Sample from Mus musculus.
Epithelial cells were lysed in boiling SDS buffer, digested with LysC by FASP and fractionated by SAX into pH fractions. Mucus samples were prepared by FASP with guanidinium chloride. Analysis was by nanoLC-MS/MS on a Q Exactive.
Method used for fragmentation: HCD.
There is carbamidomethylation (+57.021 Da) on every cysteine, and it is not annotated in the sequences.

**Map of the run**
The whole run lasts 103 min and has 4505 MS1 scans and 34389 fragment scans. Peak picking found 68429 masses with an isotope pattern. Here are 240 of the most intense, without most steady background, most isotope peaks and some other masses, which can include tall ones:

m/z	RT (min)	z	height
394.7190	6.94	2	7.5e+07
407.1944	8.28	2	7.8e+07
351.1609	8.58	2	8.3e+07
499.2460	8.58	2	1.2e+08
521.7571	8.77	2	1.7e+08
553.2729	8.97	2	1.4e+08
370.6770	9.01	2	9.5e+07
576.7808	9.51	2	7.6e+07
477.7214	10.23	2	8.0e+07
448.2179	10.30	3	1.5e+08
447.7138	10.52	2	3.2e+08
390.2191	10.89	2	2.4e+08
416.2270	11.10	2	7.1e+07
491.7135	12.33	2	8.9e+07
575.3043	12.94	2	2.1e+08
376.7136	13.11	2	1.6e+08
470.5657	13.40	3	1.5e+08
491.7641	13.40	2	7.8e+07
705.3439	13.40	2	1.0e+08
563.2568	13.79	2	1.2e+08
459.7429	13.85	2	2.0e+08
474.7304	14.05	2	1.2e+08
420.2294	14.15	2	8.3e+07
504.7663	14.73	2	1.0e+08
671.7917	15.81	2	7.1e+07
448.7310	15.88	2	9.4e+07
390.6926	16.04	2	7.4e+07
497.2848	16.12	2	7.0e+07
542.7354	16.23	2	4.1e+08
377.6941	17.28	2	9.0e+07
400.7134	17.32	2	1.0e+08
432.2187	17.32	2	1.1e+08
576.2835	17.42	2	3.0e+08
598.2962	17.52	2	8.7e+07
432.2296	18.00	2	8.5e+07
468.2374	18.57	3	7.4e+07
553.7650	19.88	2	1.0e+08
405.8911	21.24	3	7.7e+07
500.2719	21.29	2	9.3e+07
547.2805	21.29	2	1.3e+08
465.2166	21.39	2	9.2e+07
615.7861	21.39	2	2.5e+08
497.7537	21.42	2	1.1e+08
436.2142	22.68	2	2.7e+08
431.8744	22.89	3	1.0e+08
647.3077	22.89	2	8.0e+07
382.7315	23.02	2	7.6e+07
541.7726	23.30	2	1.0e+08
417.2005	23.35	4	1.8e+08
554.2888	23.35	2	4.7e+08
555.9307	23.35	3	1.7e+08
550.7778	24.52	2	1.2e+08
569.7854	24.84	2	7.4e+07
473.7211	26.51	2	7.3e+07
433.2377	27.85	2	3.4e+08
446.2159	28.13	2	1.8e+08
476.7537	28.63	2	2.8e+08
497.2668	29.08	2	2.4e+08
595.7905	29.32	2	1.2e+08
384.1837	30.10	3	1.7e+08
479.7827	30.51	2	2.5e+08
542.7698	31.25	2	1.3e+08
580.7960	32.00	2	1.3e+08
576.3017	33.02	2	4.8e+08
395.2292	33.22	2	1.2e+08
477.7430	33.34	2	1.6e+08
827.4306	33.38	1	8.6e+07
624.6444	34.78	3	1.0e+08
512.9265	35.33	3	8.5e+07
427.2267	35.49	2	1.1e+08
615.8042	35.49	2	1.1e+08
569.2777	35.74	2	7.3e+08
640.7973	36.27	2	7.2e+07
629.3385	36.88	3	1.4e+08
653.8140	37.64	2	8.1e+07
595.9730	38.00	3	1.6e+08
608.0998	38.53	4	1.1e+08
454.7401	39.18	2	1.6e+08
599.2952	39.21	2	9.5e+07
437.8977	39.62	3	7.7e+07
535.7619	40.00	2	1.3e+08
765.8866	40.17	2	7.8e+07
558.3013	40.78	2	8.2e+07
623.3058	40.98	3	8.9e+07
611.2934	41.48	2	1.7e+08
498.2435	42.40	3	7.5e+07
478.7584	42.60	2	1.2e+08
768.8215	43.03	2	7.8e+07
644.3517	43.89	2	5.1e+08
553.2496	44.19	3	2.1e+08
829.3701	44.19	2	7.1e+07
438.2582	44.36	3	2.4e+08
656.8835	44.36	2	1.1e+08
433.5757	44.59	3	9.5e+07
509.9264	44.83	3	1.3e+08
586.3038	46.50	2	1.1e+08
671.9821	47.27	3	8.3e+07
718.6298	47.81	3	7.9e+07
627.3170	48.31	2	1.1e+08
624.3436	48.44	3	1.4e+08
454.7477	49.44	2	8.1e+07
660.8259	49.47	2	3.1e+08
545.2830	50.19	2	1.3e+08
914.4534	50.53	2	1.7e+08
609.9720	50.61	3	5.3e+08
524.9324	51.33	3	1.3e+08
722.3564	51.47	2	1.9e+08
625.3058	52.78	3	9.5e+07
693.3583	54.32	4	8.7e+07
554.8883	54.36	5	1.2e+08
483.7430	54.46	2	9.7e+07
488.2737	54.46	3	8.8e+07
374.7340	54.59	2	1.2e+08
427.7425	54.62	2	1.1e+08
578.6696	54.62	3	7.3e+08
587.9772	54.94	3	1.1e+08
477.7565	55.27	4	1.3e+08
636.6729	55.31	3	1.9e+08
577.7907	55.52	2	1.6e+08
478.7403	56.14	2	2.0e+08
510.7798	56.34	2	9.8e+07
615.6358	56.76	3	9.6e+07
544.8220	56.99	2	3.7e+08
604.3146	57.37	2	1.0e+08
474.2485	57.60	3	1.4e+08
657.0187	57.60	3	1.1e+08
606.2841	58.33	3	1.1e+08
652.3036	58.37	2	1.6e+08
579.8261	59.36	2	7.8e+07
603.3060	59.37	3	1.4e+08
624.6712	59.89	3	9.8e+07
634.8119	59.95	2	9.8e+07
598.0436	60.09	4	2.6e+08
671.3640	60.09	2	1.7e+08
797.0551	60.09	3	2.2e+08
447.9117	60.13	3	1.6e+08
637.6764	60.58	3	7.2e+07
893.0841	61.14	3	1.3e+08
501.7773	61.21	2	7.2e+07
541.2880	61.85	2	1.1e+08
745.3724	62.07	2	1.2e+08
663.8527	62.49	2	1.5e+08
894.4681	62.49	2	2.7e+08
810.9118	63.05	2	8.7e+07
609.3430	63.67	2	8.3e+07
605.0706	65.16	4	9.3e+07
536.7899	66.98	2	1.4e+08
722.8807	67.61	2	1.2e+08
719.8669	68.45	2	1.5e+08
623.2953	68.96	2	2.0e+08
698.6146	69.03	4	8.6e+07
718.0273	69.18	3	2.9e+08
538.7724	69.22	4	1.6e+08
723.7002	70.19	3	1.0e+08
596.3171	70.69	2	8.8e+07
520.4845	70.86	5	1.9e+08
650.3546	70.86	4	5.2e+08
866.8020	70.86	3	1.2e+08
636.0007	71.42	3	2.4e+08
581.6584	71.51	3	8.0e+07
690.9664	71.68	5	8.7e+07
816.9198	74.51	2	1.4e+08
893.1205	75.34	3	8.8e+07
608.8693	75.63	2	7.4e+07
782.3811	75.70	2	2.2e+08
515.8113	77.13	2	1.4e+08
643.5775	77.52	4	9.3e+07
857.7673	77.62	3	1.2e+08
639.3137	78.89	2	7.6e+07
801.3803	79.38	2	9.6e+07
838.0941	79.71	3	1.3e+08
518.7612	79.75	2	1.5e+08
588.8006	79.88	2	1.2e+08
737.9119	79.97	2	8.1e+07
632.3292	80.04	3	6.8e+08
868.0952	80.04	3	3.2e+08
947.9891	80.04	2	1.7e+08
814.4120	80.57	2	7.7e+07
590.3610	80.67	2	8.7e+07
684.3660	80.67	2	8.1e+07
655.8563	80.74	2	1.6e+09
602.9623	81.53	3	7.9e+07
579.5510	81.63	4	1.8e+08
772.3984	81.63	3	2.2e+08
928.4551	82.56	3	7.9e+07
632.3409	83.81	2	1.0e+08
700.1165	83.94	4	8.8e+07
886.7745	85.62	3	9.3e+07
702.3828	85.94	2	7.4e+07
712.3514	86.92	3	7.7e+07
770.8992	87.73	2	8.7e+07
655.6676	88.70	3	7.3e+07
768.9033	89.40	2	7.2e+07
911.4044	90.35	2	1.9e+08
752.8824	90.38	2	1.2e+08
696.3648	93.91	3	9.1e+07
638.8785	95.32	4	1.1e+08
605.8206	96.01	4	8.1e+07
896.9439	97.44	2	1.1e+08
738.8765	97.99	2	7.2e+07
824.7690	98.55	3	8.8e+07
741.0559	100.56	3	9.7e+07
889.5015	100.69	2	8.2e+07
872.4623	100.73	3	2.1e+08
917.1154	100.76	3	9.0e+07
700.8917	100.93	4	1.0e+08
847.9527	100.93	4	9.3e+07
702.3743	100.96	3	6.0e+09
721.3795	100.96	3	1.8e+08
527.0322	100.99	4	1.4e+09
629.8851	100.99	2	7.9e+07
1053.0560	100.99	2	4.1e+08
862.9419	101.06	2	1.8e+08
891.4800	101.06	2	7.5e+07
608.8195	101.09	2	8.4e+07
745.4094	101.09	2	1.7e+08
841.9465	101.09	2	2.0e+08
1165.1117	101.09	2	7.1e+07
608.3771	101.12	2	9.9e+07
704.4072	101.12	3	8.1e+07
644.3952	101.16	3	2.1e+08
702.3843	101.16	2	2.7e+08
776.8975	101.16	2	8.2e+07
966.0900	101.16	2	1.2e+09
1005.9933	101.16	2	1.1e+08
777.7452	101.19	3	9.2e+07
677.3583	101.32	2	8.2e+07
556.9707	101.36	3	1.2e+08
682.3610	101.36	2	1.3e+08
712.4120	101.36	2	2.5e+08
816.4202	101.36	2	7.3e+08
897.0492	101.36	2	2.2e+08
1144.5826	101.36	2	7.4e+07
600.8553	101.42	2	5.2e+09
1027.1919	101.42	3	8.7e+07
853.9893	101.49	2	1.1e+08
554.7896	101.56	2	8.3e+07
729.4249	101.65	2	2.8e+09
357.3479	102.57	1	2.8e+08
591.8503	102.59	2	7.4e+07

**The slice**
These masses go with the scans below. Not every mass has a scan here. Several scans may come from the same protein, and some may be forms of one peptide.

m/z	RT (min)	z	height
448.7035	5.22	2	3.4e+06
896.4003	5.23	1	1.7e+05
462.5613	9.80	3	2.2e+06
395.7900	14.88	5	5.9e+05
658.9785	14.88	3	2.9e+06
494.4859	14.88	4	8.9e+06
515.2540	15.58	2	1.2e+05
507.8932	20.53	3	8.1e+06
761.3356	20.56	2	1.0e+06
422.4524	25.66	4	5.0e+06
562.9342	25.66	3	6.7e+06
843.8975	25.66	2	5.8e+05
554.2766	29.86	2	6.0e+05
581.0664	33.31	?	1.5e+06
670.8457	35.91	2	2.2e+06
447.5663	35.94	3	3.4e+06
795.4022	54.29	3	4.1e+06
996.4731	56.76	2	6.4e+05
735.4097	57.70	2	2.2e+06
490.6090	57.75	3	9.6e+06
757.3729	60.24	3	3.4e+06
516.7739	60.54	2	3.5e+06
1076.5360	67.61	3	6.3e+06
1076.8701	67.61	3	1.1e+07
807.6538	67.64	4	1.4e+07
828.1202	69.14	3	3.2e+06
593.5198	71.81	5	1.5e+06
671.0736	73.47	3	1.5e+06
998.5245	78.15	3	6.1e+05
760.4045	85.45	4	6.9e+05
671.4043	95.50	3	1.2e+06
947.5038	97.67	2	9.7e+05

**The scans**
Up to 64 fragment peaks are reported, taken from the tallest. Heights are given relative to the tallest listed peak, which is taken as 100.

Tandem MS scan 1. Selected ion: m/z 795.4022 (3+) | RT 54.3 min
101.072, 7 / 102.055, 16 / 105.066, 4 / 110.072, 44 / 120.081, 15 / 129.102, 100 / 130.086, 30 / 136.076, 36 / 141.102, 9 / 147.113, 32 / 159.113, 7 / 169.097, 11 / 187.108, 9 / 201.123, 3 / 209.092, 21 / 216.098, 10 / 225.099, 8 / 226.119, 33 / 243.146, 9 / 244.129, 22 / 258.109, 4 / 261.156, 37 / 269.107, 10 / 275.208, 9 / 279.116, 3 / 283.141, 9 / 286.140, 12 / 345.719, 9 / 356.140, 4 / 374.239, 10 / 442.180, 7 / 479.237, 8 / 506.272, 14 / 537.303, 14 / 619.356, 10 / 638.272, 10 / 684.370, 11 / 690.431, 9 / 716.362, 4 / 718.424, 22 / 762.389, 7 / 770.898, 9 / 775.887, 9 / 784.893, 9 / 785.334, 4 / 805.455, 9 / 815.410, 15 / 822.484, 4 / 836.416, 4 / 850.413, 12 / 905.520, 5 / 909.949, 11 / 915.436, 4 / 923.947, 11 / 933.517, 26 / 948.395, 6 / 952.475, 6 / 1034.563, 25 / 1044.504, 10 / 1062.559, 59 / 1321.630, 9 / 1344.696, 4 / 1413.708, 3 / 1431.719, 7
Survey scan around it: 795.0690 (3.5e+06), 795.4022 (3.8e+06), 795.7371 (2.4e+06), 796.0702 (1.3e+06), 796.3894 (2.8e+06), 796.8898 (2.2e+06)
Fragment annotation:
y(1)-H2O	129.102
b(9)	1062.559
H immonium	110.072
y(2)	261.156
Y immonium	136.076
y(1)	147.113
y(1)-NH3	130.086
b(8)	933.517
a(9)	1034.563
y(2)-NH3	244.129
b(6)	718.424
E immonium	102.055
y(6)	815.410
F immonium	120.081
y(4)	537.303
b(4)	506.272
b(15)(2+)	850.413
b(2)-H2O	169.097
b(16)(2+)	923.947
y(5)	684.370
y(3)	374.239
internal SQ	216.098
b(5)	619.356
internal HM	269.107
internal PANSHM	638.272
internal PAN	283.141
b(7)	805.455
y(11)	1321.630
y(2)-H2O	243.146
b(2)	187.108
b(14)-H2O(2+)	775.887
b(14)(2+)	784.893
a(6)	690.431
internal SH	225.099
b(13)	1431.719
internal MFY	442.180
a(2)	159.113
Q immonium	101.072
y(7)	952.475
a(8)	905.520
internal QE	258.109
internal SHM	356.140
b(13)(2+)	716.362
b(12)	1344.696
b(16)-NH3(2+)	915.436
b(13)-H2O	1413.708
internal MF	279.116
Proposed sequence: VSYRIVSQEPANSHMFYLNK with an M+1 precursor, 0.99

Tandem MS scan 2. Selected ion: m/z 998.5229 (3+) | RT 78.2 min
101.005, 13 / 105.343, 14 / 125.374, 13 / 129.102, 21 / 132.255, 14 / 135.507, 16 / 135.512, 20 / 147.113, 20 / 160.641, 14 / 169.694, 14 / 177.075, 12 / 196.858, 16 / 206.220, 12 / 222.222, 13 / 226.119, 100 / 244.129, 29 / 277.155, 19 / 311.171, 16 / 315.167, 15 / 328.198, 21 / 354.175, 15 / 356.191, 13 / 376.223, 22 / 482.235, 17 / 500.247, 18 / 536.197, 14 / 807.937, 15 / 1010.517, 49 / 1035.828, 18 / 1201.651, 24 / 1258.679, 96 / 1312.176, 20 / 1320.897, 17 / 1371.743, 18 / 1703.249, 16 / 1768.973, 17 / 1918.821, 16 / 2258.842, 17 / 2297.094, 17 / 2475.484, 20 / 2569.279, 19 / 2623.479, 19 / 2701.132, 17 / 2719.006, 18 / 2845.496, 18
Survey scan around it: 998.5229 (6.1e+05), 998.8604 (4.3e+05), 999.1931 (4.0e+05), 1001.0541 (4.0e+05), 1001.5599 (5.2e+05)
Fragment annotation:
b(3)-H2O	226.119
y(12)	1258.679
y(18)(2+)	1010.517
b(3)	244.129
y(11)	1201.651
internal VYL	376.223
y(1)-H2O	129.102
y(1)	147.113
internal YL	277.155
b(7)	500.247
y(13)	1371.743
b(7)-H2O	482.235
b(5)-H2O	354.175
b(4)	315.167
internal YDQE	536.197
Proposed sequence: GSVAGGAVYLVYDQELLGPSDKSEAALRK, 0.90

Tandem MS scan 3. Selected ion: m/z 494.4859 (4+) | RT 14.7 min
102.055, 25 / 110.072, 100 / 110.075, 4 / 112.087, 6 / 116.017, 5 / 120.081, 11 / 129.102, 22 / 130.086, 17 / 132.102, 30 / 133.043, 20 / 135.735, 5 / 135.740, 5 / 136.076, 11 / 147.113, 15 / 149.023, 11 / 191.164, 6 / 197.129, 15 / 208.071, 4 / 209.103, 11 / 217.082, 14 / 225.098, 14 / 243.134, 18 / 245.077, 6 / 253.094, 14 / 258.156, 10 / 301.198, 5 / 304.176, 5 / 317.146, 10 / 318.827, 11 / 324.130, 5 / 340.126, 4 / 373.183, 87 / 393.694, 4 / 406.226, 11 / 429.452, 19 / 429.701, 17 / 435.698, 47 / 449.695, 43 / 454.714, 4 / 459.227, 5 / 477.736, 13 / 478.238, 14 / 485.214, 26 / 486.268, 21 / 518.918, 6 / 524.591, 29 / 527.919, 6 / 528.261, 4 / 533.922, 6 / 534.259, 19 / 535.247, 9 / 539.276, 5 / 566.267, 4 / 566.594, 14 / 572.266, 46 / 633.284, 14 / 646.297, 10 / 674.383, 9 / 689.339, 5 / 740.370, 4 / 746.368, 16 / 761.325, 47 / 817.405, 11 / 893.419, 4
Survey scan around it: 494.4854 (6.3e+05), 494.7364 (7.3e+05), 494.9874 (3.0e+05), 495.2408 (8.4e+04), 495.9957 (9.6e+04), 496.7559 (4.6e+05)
Fragment annotation:
H immonium	110.072
b(3)	373.183
b(6)	761.325
b(14)(3+)	572.266
b(7)(2+)	449.695
y(1)	132.102
b(8)(2+)	485.214
E immonium	102.055
b(4)	486.268
C(cam) immonium	133.043
y(2)-H2O	243.134
internal SH	225.098
internal TD	217.082
internal DH	253.094
internal HA	209.103
b(2)	258.156
b(5)	646.297
b(13)(3+)	533.922
internal DE	245.077
R-NH3 immonium	112.087
y(9)(2+)	539.276
internal DHA	324.130
b(11)(3+)	459.227
y(7)	893.419
internal SHD	340.126
Proposed sequence: RTDLCDHALHRSHDEL, 0.99

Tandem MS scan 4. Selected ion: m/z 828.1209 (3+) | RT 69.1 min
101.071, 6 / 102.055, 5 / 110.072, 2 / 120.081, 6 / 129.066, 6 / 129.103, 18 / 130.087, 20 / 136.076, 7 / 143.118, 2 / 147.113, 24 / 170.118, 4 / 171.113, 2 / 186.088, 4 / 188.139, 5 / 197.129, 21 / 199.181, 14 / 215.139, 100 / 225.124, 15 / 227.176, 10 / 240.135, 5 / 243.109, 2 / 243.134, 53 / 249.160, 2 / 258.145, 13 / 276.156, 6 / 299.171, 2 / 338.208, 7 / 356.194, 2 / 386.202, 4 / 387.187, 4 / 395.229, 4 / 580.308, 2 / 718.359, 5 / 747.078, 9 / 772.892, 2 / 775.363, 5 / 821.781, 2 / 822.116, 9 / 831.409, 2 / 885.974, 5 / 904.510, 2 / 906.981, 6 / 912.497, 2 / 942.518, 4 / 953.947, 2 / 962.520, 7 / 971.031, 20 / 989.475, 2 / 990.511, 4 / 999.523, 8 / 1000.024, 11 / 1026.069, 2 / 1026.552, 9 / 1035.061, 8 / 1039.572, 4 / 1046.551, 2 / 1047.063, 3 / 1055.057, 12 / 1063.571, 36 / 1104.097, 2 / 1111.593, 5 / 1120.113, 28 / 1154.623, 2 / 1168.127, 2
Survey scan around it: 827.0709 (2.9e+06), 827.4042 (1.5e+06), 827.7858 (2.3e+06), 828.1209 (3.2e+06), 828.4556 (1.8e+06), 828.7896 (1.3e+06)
Fragment annotation:
a(2)	215.139
b(2)	243.134
y(18)(2+)	1063.571
y(19)(2+)	1120.113
y(1)	147.113
y(1)-NH3	130.087
y(16)(2+)	971.031
y(1)-H2O	129.103
b(2)-H2O	225.124
internal LL-CO	199.181
y(2)-H2O	258.145
y(18)-NH3(2+)	1055.057
internal LL	227.176
parent-NH3(3+)	822.116
y(19)(3+)	747.078
y(17)-NH3(2+)	1026.552
y(17)(2+)	1035.061
b(3)-H2O	338.208
y(16)-NH3(2+)	962.520
Q immonium	101.071
y(2)	276.156
a(1)	102.055
y(14)(2+)	885.974
y(6)	775.363
y(19)-NH3(2+)	1111.593
b(18)(2+)	1039.572
b(4)-H2O	395.229
y(15)(2+)	942.518
y(3)-H2O	386.202
y(3)-NH3	387.187
internal GQ	186.088
internal NQ	243.109
internal LGQG	356.194
parent-H2O(3+)	821.781
internal LG	171.113
b(20)(2+)	1168.127
internal LGQ	299.171
y(12)(2+)	772.892
internal LG-CO	143.118
b(6)-H2O	580.308
Proposed sequence: ELLGQGLLLRSLQERNQEQEK with an M+1 precursor, 0.99

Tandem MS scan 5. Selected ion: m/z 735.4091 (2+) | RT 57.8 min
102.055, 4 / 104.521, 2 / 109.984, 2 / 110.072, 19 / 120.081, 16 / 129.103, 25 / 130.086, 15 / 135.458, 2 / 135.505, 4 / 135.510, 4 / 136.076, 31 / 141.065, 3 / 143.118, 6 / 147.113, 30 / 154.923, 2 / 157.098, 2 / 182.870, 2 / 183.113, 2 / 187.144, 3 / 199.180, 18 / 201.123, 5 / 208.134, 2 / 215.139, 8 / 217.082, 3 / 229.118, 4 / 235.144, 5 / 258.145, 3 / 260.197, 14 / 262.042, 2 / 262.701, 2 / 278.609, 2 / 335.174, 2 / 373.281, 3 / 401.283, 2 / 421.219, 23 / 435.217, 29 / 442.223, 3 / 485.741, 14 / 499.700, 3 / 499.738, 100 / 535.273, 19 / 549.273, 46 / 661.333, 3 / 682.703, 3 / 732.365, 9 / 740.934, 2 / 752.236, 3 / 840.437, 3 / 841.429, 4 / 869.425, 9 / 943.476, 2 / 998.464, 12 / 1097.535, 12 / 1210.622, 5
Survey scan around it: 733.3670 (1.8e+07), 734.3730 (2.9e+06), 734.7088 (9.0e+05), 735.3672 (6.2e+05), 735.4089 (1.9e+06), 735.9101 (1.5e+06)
Fragment annotation:
b(8)(2+)	499.738
b(9)(2+)	549.273
y(1)	147.113
b(7)(2+)	435.217
y(1)-H2O	129.103
H immonium	110.072
F immonium	120.081
y(1)-NH3	130.086
y(2)	260.197
b(9)	1097.535
b(8)	998.464
b(6)	732.365
b(7)	869.425
a(2)	201.123
b(10)	1210.622
E immonium	102.055
b(2)	229.118
a(7)	841.429
y(3)	373.281
b(5)	661.333
Proposed sequence: DLFREAHEVILK, 0.99

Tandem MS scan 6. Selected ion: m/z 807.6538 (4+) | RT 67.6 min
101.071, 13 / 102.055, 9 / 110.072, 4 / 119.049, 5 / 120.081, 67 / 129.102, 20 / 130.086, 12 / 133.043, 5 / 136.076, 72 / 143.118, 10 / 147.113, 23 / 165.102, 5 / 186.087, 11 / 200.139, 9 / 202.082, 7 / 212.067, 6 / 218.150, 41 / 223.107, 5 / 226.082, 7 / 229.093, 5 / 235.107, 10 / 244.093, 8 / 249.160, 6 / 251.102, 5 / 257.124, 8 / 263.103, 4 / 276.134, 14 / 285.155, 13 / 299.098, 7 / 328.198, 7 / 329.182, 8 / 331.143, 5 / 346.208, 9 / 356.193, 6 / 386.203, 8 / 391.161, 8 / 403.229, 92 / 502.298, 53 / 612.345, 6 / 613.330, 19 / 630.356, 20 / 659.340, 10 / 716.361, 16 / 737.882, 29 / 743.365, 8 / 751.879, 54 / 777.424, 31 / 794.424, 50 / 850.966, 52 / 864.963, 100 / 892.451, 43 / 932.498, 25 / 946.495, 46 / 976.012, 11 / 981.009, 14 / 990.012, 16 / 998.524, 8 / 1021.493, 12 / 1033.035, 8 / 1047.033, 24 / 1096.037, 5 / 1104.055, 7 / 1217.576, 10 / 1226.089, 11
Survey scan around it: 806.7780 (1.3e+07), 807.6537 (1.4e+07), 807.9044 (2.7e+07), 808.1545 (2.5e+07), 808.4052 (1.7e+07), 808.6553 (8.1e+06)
Fragment annotation:
b(15)(2+)	864.963
y(4)	403.229
Y immonium	136.076
F immonium	120.081
b(13)(2+)	751.879
y(5)	502.298
b(16)(2+)	946.495
y(8)	892.451
y(2)	218.150
y(7)	777.424
b(18)(2+)	1047.033
y(1)	147.113
y(6)	630.356
y(1)-H2O	129.102
y(6)-NH3	613.330
b(17)(2+)	990.012
b(12)(2+)	716.361
b(17)-H2O(2+)	981.009
internal FQ	276.134
Q immonium	101.071
internal QVG	285.155
y(1)-NH3	130.086
y(9)	1021.493
b(21)(2+)	1226.089
internal NA	186.087
b(21)-NH3(2+)	1217.576
a(2)	143.118
internal DF-CO	235.107
b(11)(2+)	659.340
y(3)	346.208
y(2)-H2O	200.139
E immonium	102.055
y(3)-NH3	329.182
internal EN	244.093
y(4)-NH3	386.203
internal DFQ	391.161
internal GQA	257.124
b(13)-NH3(2+)	743.365
internal SN	202.082
y(3)-H2O	328.198
internal EN-H2O	226.082
b(19)(2+)	1104.055
internal VGQA	356.193
internal NN	229.093
internal YS	251.102
C(cam) immonium	133.043
internal YS-CO	223.107
b(3)	331.143
internal DF	263.103
Proposed sequence: GICFIRTSRPENAIIYSNNEDFQVGQAK, 0.99

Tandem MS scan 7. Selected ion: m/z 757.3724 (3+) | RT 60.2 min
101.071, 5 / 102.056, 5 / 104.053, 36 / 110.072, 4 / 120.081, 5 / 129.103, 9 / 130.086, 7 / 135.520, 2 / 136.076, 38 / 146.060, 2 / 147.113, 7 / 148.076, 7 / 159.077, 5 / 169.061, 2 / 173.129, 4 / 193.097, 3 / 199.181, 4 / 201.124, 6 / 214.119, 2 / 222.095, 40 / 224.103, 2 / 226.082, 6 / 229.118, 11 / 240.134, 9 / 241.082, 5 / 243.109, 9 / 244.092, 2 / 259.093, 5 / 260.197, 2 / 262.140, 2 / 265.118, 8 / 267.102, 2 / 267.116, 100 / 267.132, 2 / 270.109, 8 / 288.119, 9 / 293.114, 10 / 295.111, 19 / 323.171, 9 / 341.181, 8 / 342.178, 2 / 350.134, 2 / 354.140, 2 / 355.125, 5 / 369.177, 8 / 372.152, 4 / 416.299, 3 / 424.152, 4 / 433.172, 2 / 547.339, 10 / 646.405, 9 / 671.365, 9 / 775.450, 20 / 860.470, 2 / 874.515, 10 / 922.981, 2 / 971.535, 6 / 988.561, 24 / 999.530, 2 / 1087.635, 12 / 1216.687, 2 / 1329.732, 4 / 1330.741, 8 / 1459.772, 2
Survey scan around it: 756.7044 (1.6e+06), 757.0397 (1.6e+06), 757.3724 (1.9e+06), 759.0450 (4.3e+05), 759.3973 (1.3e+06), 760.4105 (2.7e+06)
Fragment annotation:
a(2)	267.116
Y immonium	136.076
M immonium	104.053
y(8)	988.561
y(6)	775.450
b(2)	295.111
y(9)	1087.635
internal VE	229.118
internal YE	293.114
y(7)	874.515
y(4)	547.339
y(5)	646.405
y(1)-H2O	129.103
internal NQ	243.109
internal EGT	288.119
y(11) 13C	1330.741
internal YE-CO	265.118
internal EGT-H2O	270.109
y(1)	147.113
y(1)-NH3	130.086
internal TV	201.124
y(8)-NH3	971.535
internal EN-H2O	226.082
E immonium	102.056
internal EE-H2O	241.082
internal EE	259.093
Q immonium	101.071
internal GT	159.077
b(3)	424.152
y(11)	1329.732
internal TV-CO	173.129
internal ENQ	372.152
y(3)	416.299
internal ENQ-H2O	354.140
internal EN	244.092
internal VN	214.119
internal NQV	342.178
internal YEG	350.134
y(16)(2+)	922.981
y(2)	260.197
Proposed sequence: MYEGTVEENQVNVEVMRIK with an M+2 precursor, 0.99

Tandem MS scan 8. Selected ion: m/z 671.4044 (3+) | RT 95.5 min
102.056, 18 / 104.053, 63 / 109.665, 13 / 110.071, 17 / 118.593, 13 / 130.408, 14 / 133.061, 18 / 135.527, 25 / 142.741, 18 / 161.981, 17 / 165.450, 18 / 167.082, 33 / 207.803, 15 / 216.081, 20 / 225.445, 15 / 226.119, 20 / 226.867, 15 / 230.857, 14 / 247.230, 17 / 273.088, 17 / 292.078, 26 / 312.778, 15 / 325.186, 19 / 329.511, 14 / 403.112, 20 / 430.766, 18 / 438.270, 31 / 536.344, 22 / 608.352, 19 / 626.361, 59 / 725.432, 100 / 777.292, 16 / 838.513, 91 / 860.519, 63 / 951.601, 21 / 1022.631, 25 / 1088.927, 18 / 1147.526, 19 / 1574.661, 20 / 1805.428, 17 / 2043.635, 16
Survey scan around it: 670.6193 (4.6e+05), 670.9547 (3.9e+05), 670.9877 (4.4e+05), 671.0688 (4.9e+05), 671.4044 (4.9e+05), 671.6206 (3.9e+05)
Fragment annotation:
b(6)	725.432
b(7)	838.513
y(8)	860.519
b(5)	626.361
internal PGAVL	438.270
b(9)	1022.631
y(4)	536.344
b(8)	951.601
internal PGA	226.119
b(5)-H2O	608.352
internal PGAV	325.186
y(8)(2+)	430.766
E immonium	102.056
Proposed sequence: VRIEQVILAEPGAVLLYK with an M+1 precursor, 0.90

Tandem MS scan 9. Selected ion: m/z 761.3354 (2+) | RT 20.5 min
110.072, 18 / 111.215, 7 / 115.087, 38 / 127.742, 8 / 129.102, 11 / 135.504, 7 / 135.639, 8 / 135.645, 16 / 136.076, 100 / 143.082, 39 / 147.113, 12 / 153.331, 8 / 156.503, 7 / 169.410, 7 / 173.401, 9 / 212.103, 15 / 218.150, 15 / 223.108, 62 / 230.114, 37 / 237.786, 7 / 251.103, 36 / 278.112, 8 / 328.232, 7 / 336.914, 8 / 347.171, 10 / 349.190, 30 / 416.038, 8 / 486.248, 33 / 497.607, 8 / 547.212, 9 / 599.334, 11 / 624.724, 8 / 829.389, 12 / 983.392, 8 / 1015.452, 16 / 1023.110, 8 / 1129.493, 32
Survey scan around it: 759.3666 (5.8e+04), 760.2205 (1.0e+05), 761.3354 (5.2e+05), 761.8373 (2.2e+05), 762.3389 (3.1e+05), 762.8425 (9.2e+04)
Fragment annotation:
Y immonium	136.076
internal SY-CO	223.108
b(2)	143.082
a(2)	115.087
b(3)	230.114
internal SY	251.103
y(4)	486.248
y(10)	1129.493
y(3)	349.190
H immonium	110.072
y(9)	1015.452
y(2)	218.150
b(3)-H2O	212.103
y(7)	829.389
y(1)	147.113
y(1)-H2O	129.102
y(5)	599.334
b(6)-NH3	547.212
internal YN	278.112
Proposed sequence: AASYNGEDDLHMAK, 0.99

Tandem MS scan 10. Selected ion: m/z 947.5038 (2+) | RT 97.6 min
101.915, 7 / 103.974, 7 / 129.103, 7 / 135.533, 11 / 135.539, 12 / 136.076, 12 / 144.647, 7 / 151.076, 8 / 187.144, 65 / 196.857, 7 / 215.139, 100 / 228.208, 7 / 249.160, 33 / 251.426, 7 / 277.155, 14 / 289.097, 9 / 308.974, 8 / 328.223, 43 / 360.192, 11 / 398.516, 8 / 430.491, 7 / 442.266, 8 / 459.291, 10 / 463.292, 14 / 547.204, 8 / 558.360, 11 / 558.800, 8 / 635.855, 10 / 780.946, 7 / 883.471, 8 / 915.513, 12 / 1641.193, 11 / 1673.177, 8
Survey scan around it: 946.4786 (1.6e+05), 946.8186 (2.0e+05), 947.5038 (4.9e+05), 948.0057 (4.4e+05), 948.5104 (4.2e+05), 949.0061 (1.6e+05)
Fragment annotation:
b(2)	215.139
a(2)	187.144
b(3)	328.223
internal LY-CO	249.160
internal LY	277.155
Y immonium	136.076
y(8)	915.513
y(5)	558.360
y(4)	459.291
internal CQ	289.097
y(4)-NH3	442.266
y(1)-H2O	129.103
Proposed sequence: TLLYLCQSLEDVQLAK, 0.90

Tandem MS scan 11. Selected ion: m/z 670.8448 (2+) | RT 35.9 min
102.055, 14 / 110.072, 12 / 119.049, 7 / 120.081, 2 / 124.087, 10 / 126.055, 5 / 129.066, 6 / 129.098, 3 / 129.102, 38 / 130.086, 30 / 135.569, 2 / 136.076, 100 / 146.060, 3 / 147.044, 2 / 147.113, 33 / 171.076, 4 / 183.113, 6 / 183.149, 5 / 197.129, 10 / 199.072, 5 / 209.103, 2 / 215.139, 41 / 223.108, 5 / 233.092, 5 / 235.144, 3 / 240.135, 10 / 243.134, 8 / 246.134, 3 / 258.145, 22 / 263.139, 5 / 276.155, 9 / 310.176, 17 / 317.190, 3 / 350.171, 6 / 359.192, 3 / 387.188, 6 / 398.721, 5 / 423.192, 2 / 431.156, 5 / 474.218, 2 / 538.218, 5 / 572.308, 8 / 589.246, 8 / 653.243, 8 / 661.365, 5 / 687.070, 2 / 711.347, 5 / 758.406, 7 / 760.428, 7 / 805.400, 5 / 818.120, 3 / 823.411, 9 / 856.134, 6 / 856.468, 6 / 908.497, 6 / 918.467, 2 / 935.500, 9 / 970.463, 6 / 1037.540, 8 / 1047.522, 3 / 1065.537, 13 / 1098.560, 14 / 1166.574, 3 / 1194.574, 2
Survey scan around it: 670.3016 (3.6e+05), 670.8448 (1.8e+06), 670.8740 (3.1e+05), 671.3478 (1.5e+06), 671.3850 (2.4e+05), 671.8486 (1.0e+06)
Fragment annotation:
Y immonium	136.076
a(2)	215.139
y(1)-H2O	129.102
y(1)	147.113
y(1)-NH3	130.086
y(2)-H2O	258.145
y(8)	1098.560
a(1)	102.055
b(8)	1065.537
y(7)	935.500
y(2)	276.155
b(6)	823.411
a(8)	1037.540
b(2)	243.134
y(3)-H2O	387.188
b(6)-H2O	805.400
b(8)-H2O	1047.522
b(9)	1194.574
F immonium	120.081
Proposed sequence: EIYFRNLEEK, 0.95

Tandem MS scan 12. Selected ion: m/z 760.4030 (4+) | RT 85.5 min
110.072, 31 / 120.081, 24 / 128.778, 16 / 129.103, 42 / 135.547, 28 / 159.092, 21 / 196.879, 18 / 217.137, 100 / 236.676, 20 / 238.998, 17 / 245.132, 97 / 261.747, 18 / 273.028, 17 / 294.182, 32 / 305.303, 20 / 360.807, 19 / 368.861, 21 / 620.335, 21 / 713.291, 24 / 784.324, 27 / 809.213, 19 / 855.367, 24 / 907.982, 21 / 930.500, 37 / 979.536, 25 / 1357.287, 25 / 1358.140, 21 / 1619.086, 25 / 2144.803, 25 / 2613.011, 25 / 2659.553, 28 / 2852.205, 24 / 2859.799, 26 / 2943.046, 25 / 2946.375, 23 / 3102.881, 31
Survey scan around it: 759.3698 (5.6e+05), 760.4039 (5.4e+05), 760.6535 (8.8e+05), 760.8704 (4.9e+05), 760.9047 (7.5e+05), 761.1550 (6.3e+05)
Fragment annotation:
y(1)-H2O	129.103
y(2)	294.182
H immonium	110.072
y(7)	784.324
b(17)(2+)	979.536
F immonium	120.081
y(8)	855.367
y(6)	713.291
W immonium	159.092
b(16)(3+)	620.335
Proposed sequence: KPIRSTVLSLDWHPNNVLLAAGSCDFK, 0.60; alternatively other, 0.40

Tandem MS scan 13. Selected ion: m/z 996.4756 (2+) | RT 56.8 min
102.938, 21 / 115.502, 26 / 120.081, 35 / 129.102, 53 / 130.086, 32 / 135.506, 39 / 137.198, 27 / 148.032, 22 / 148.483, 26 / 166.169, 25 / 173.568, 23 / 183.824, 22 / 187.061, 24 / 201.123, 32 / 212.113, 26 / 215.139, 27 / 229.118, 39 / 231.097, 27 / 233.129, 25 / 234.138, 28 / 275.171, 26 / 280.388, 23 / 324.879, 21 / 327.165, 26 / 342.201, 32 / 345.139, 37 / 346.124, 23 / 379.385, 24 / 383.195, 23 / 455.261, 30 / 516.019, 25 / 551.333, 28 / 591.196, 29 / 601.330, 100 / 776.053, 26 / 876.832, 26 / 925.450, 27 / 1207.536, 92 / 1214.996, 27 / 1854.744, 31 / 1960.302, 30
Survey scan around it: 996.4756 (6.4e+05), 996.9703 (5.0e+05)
Fragment annotation:
y(5)	601.330
y(10)	1207.536
b(2)	229.118
internal TEN	345.139
b(3)	342.201
a(2)	201.123
internal PTQK	455.261
internal PTQ	327.165
y(2)	275.171
Proposed sequence: DLLTENVPYCDAPTQKQ, 0.90

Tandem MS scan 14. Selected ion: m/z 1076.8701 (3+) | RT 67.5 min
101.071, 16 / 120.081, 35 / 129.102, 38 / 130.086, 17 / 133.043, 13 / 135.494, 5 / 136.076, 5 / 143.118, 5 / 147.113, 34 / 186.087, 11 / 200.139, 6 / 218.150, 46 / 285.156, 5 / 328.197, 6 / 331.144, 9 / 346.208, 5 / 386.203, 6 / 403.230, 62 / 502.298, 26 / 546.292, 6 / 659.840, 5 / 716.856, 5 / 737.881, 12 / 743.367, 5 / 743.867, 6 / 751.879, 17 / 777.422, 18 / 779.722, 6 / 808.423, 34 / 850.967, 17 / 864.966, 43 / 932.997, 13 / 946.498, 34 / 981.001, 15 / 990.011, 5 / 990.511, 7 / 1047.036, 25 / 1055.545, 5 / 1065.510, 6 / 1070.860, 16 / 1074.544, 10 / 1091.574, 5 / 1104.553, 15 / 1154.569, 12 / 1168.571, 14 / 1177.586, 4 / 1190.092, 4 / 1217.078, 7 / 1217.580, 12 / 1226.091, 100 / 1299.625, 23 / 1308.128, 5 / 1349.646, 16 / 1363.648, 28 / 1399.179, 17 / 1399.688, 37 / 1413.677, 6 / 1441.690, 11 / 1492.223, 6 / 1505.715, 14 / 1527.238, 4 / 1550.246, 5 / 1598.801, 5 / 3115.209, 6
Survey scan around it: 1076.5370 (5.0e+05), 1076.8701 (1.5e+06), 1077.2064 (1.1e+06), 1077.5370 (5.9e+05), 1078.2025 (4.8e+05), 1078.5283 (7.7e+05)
Fragment annotation:
b(21)(2+)	1226.091
y(4)	403.230
y(2)	218.150
b(15)(2+)	864.966
y(1)-H2O	129.102
F immonium	120.081
b(14)(2+)	808.423
b(16)(2+)	946.498
y(1)	147.113
b(23)(2+)	1363.648
y(5)	502.298
b(18)(2+)	1047.036
b(22)(2+)	1299.625
y(7)	777.422
b(13)(2+)	751.879
y(1)-NH3	130.086
parent-NH3(3+)	1070.860
Q immonium	101.071
b(17)-H2O(2+)	981.001
b(26)(2+)	1505.715
b(20)(2+)	1168.571
C(cam) immonium	133.043
b(21)-NH3(2+)	1217.580
b(25)(2+)	1441.690
internal NA	186.087
b(9)-NH3	1074.544
b(3)	331.144
b(17)(2+) 13C	990.511
b(21)-H2O(2+)	1217.078
y(4)-NH3	386.203
y(3)-H2O	328.197
b(9)(2+)	546.292
y(2)-H2O	200.139
b(13)-NH3(2+) 13C	743.867
a(2)	143.118
b(13)-NH3(2+)	743.367
internal QVG	285.156
y(3)	346.208
b(14)-NH3	1598.801
b(17)(2+)	990.011
Y immonium	136.076
b(9)	1091.574
Proposed sequence: GICFIRTSRPENAIIYSNNEDFQVGQAK with an M+1 precursor, 0.99

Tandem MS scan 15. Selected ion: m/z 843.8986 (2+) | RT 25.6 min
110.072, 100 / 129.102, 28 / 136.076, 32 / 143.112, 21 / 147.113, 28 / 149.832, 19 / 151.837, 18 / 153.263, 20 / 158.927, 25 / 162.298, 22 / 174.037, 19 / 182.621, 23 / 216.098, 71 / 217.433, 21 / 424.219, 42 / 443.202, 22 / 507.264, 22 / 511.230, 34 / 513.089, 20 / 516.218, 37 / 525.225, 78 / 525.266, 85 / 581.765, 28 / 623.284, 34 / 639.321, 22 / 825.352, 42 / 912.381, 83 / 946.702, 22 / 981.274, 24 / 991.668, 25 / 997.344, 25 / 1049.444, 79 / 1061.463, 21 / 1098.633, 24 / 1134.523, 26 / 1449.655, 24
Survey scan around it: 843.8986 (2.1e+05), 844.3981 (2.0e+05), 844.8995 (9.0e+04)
Fragment annotation:
H immonium	110.072
y(4)	525.266
b(7)	912.381
b(8)	1049.444
b(8)(2+)	525.225
internal TN	216.098
b(6)	825.352
y(3)	424.219
b(8)-H2O(2+)	516.218
b(10)-H2O(2+)	623.284
Y immonium	136.076
b(9)(2+)	581.765
y(1)	147.113
y(1)-H2O	129.102
Proposed sequence: YNRDFESHITNYK, 0.99

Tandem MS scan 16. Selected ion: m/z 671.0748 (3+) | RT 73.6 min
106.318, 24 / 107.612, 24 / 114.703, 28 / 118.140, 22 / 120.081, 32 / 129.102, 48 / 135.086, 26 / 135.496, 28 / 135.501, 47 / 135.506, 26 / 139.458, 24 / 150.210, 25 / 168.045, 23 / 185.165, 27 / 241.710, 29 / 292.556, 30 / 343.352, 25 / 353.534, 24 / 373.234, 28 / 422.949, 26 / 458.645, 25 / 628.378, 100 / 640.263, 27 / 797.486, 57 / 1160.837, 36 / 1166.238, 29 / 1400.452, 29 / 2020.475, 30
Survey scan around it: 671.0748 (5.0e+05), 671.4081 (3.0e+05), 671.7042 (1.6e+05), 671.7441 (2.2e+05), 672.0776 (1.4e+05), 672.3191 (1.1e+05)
Fragment annotation:
y(5)	628.378
b(7)	797.486
y(1)-H2O	129.102
F immonium	120.081
Proposed sequence: ISIRVLDPFTIKPLDRK, 0.60; alternatively other, 0.40

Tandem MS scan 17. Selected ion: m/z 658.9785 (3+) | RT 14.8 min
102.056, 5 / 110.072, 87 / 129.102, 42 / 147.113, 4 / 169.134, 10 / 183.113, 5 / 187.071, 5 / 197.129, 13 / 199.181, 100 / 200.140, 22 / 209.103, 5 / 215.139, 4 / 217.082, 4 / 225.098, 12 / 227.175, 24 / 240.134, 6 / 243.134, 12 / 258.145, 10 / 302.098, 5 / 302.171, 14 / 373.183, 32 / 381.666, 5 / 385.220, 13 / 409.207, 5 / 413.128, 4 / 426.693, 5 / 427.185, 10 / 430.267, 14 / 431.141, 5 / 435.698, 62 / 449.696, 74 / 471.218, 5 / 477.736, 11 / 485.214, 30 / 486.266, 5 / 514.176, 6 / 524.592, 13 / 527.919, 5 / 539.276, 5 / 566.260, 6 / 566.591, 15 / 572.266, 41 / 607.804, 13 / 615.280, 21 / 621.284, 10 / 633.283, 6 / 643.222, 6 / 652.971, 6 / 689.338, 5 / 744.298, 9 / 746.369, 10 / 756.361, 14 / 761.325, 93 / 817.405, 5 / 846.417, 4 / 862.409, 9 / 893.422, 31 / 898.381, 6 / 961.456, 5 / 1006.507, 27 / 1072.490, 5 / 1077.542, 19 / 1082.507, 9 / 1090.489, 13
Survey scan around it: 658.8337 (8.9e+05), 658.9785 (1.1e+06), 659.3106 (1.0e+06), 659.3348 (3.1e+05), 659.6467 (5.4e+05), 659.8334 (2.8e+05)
Same neutral mass as scan 3, at another charge and at about the same time. Recurring here: that scan's b(3), b(4), b(6), b(7)(2+), b(8)(2+), y(7) and y(9)(2+).
Fragment annotation:
b(6)	761.325
H immonium	110.072
b(7)(2+)	449.696
b(3)	373.183
y(7)	893.422
b(8)(2+)	485.214
y(8)	1006.507
y(9)	1077.542
y(6)	756.361
y(10)(2+)	607.804
y(2)-H2O	243.134
internal SH	225.098
b(6)-NH3	744.298
b(9)	1082.507
parent-H2O(3+)	652.971
b(7)	898.381
internal HA	209.103
b(4)	486.266
E immonium	102.056
y(9)(2+)	539.276
internal TD	217.082
Proposed sequence: RTDLCDHALHRSHDEL, 0.90

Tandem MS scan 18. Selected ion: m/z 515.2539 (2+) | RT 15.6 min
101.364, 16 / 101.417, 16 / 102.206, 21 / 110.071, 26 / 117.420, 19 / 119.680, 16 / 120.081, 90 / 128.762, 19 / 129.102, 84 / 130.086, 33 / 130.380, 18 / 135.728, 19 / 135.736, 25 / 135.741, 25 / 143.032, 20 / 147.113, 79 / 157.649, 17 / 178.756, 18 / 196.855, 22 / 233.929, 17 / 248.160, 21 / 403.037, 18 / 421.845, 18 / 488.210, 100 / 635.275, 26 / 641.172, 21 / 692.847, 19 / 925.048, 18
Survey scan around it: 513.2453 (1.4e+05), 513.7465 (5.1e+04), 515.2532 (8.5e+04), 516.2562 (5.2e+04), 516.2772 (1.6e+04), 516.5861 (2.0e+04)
Fragment annotation:
b(4)	488.210
F immonium	120.081
y(1)-H2O	129.102
y(1)	147.113
y(1)-NH3	130.086
b(5)	635.275
y(2)	248.160
Proposed sequence: RESDFFTK, 0.85; alternatively other, 0.15

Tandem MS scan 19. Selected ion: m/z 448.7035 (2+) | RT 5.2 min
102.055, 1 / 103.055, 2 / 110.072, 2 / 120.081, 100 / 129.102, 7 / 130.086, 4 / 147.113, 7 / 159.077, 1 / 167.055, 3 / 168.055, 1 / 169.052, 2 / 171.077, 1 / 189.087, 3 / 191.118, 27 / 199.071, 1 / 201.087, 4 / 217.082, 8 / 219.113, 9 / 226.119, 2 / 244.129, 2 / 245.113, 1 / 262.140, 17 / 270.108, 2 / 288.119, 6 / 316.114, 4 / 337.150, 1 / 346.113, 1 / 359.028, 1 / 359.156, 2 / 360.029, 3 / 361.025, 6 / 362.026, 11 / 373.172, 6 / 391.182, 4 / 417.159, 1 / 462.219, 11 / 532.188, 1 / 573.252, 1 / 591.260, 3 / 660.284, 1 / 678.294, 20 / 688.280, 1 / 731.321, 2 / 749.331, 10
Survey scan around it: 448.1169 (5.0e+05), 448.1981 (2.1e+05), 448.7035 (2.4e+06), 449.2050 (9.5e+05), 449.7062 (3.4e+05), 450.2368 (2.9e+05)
Fragment annotation:
F immonium	120.081
a(2)	191.118
y(6)	678.294
y(2)	262.140
y(4)	462.219
y(7)	749.331
b(2)	219.113
internal SE	217.082
y(1)-H2O	129.102
y(1)	147.113
y(3)-H2O	373.172
internal ASE	288.119
internal EA	201.087
internal AED	316.114
y(1)-NH3	130.086
y(3)	391.182
internal SE-CO	189.087
y(5)	591.260
y(7)-H2O	731.321
internal ASE-H2O	270.108
y(2)-H2O	244.129
internal ASEA	359.156
y(6)-H2O	660.284
internal SE-H2O	199.071
y(5)-H2O	573.252
internal AS	159.077
internal SEAE	417.159
E immonium	102.055
y(2)-NH3	245.113
Proposed sequence: FASEAEDK, 0.99

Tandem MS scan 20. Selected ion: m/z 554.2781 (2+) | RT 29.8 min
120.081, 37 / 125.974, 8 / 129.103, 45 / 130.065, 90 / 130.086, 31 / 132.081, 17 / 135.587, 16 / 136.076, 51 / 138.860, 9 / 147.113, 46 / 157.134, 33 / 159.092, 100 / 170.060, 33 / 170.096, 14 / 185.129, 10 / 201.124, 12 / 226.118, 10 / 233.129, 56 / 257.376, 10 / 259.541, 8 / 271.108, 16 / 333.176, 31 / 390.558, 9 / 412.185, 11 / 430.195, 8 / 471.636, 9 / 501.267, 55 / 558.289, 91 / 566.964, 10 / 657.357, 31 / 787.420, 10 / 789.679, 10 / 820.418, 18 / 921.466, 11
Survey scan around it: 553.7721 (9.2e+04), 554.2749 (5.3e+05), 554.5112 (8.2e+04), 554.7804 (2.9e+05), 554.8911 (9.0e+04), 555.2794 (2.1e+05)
Fragment annotation:
W immonium	159.092
y(6)	558.289
y(5)	501.267
Y immonium	136.076
y(1)	147.113
y(1)-H2O	129.103
y(1)-NH3	130.086
y(7)	657.357
y(3)	333.176
y(8)	820.418
y(9)	921.466
internal GPA	226.118
Proposed sequence: WTYVGPAGEK, 0.99

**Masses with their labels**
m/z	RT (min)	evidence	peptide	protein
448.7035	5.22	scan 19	FASEAEDK	Lars1
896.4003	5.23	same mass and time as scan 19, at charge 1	FASEAEDK	Lars1
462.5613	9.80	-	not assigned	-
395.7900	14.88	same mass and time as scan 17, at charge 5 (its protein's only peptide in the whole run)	RTDLCDHALHRSHDEL	Cnpy2 (rests on one peptide)
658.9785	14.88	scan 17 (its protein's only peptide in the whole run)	RTDLCDHALHRSHDEL	Cnpy2 (rests on one peptide)
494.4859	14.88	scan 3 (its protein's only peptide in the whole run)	RTDLCDHALHRSHDEL	Cnpy2 (rests on one peptide)
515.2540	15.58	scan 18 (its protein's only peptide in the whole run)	RESDFFTK	Vps54 (rests on one peptide)
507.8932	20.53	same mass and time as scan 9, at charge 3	AASYNGEDDLHMAK	Dsg2
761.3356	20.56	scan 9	AASYNGEDDLHMAK	Dsg2
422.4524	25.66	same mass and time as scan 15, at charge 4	YNRDFESHITNYK	Eif3c
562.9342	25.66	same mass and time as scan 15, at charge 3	YNRDFESHITNYK	Eif3c
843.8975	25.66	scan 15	YNRDFESHITNYK	Eif3c
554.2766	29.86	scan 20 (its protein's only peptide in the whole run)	WTYVGPAGEK	Ca12 (rests on one peptide)
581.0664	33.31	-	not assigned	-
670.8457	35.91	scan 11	EIYFRNLEEK	Ptcd2
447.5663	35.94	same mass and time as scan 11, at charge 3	EIYFRNLEEK	Ptcd2
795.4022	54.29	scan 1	VSYRIVSQEPANSHMFYLNK with an M+1 precursor	Dsg2
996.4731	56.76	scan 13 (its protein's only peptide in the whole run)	DLLTENVPYCDAPTQKQ	Lyrm7 (rests on one peptide)
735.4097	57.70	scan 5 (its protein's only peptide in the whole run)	DLFREAHEVILK	Gstt1 (rests on one peptide)
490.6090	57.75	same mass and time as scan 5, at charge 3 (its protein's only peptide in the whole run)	DLFREAHEVILK	Gstt1 (rests on one peptide)
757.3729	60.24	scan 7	MYEGTVEENQVNVEVMRIK with an M+2 precursor	Dsg2
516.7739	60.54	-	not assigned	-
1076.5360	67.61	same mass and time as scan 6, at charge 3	GICFIRTSRPENAIIYSNNEDFQVGQAK	Tkt
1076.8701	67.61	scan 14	GICFIRTSRPENAIIYSNNEDFQVGQAK with an M+1 precursor	Tkt
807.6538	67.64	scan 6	GICFIRTSRPENAIIYSNNEDFQVGQAK	Tkt
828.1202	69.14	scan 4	ELLGQGLLLRSLQERNQEQEK with an M+1 precursor	Eif3c
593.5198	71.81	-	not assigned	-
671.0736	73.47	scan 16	ISIRVLDPFTIKPLDRK (uncertain)	Tkt, if the peptide is right
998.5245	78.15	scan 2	GSVAGGAVYLVYDQELLGPSDKSEAALRK	Micos13
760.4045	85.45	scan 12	KPIRSTVLSLDWHPNNVLLAAGSCDFK (uncertain)	Arpc1b (or a close relative), if the peptide is right
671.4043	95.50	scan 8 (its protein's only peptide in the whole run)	VRIEQVILAEPGAVLLYK with an M+1 precursor	Cog6 (rests on one peptide)
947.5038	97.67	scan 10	TLLYLCQSLEDVQLAK	Ptcd2

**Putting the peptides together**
- Scans 1, 7 and 9: 3 peptides of Desmoglein-2 (Dsg2, O55111). These scans cover residues 201-220, 281-299 and 784-797 of its 1122 residues.
- Scans 4 and 15: 2 peptides of Eukaryotic translation initiation factor 3 subunit C (Eif3c, Q8R1B4). These scans cover residues 148-160 and 642-662 of its 911 residues.
- Scans 10 and 11: 2 peptides of Pentatricopeptide repeat-containing protein 2, mitochondrial (Ptcd2, Q8R3K3). These scans cover residues 67-76 and 90-105 of its 381 residues.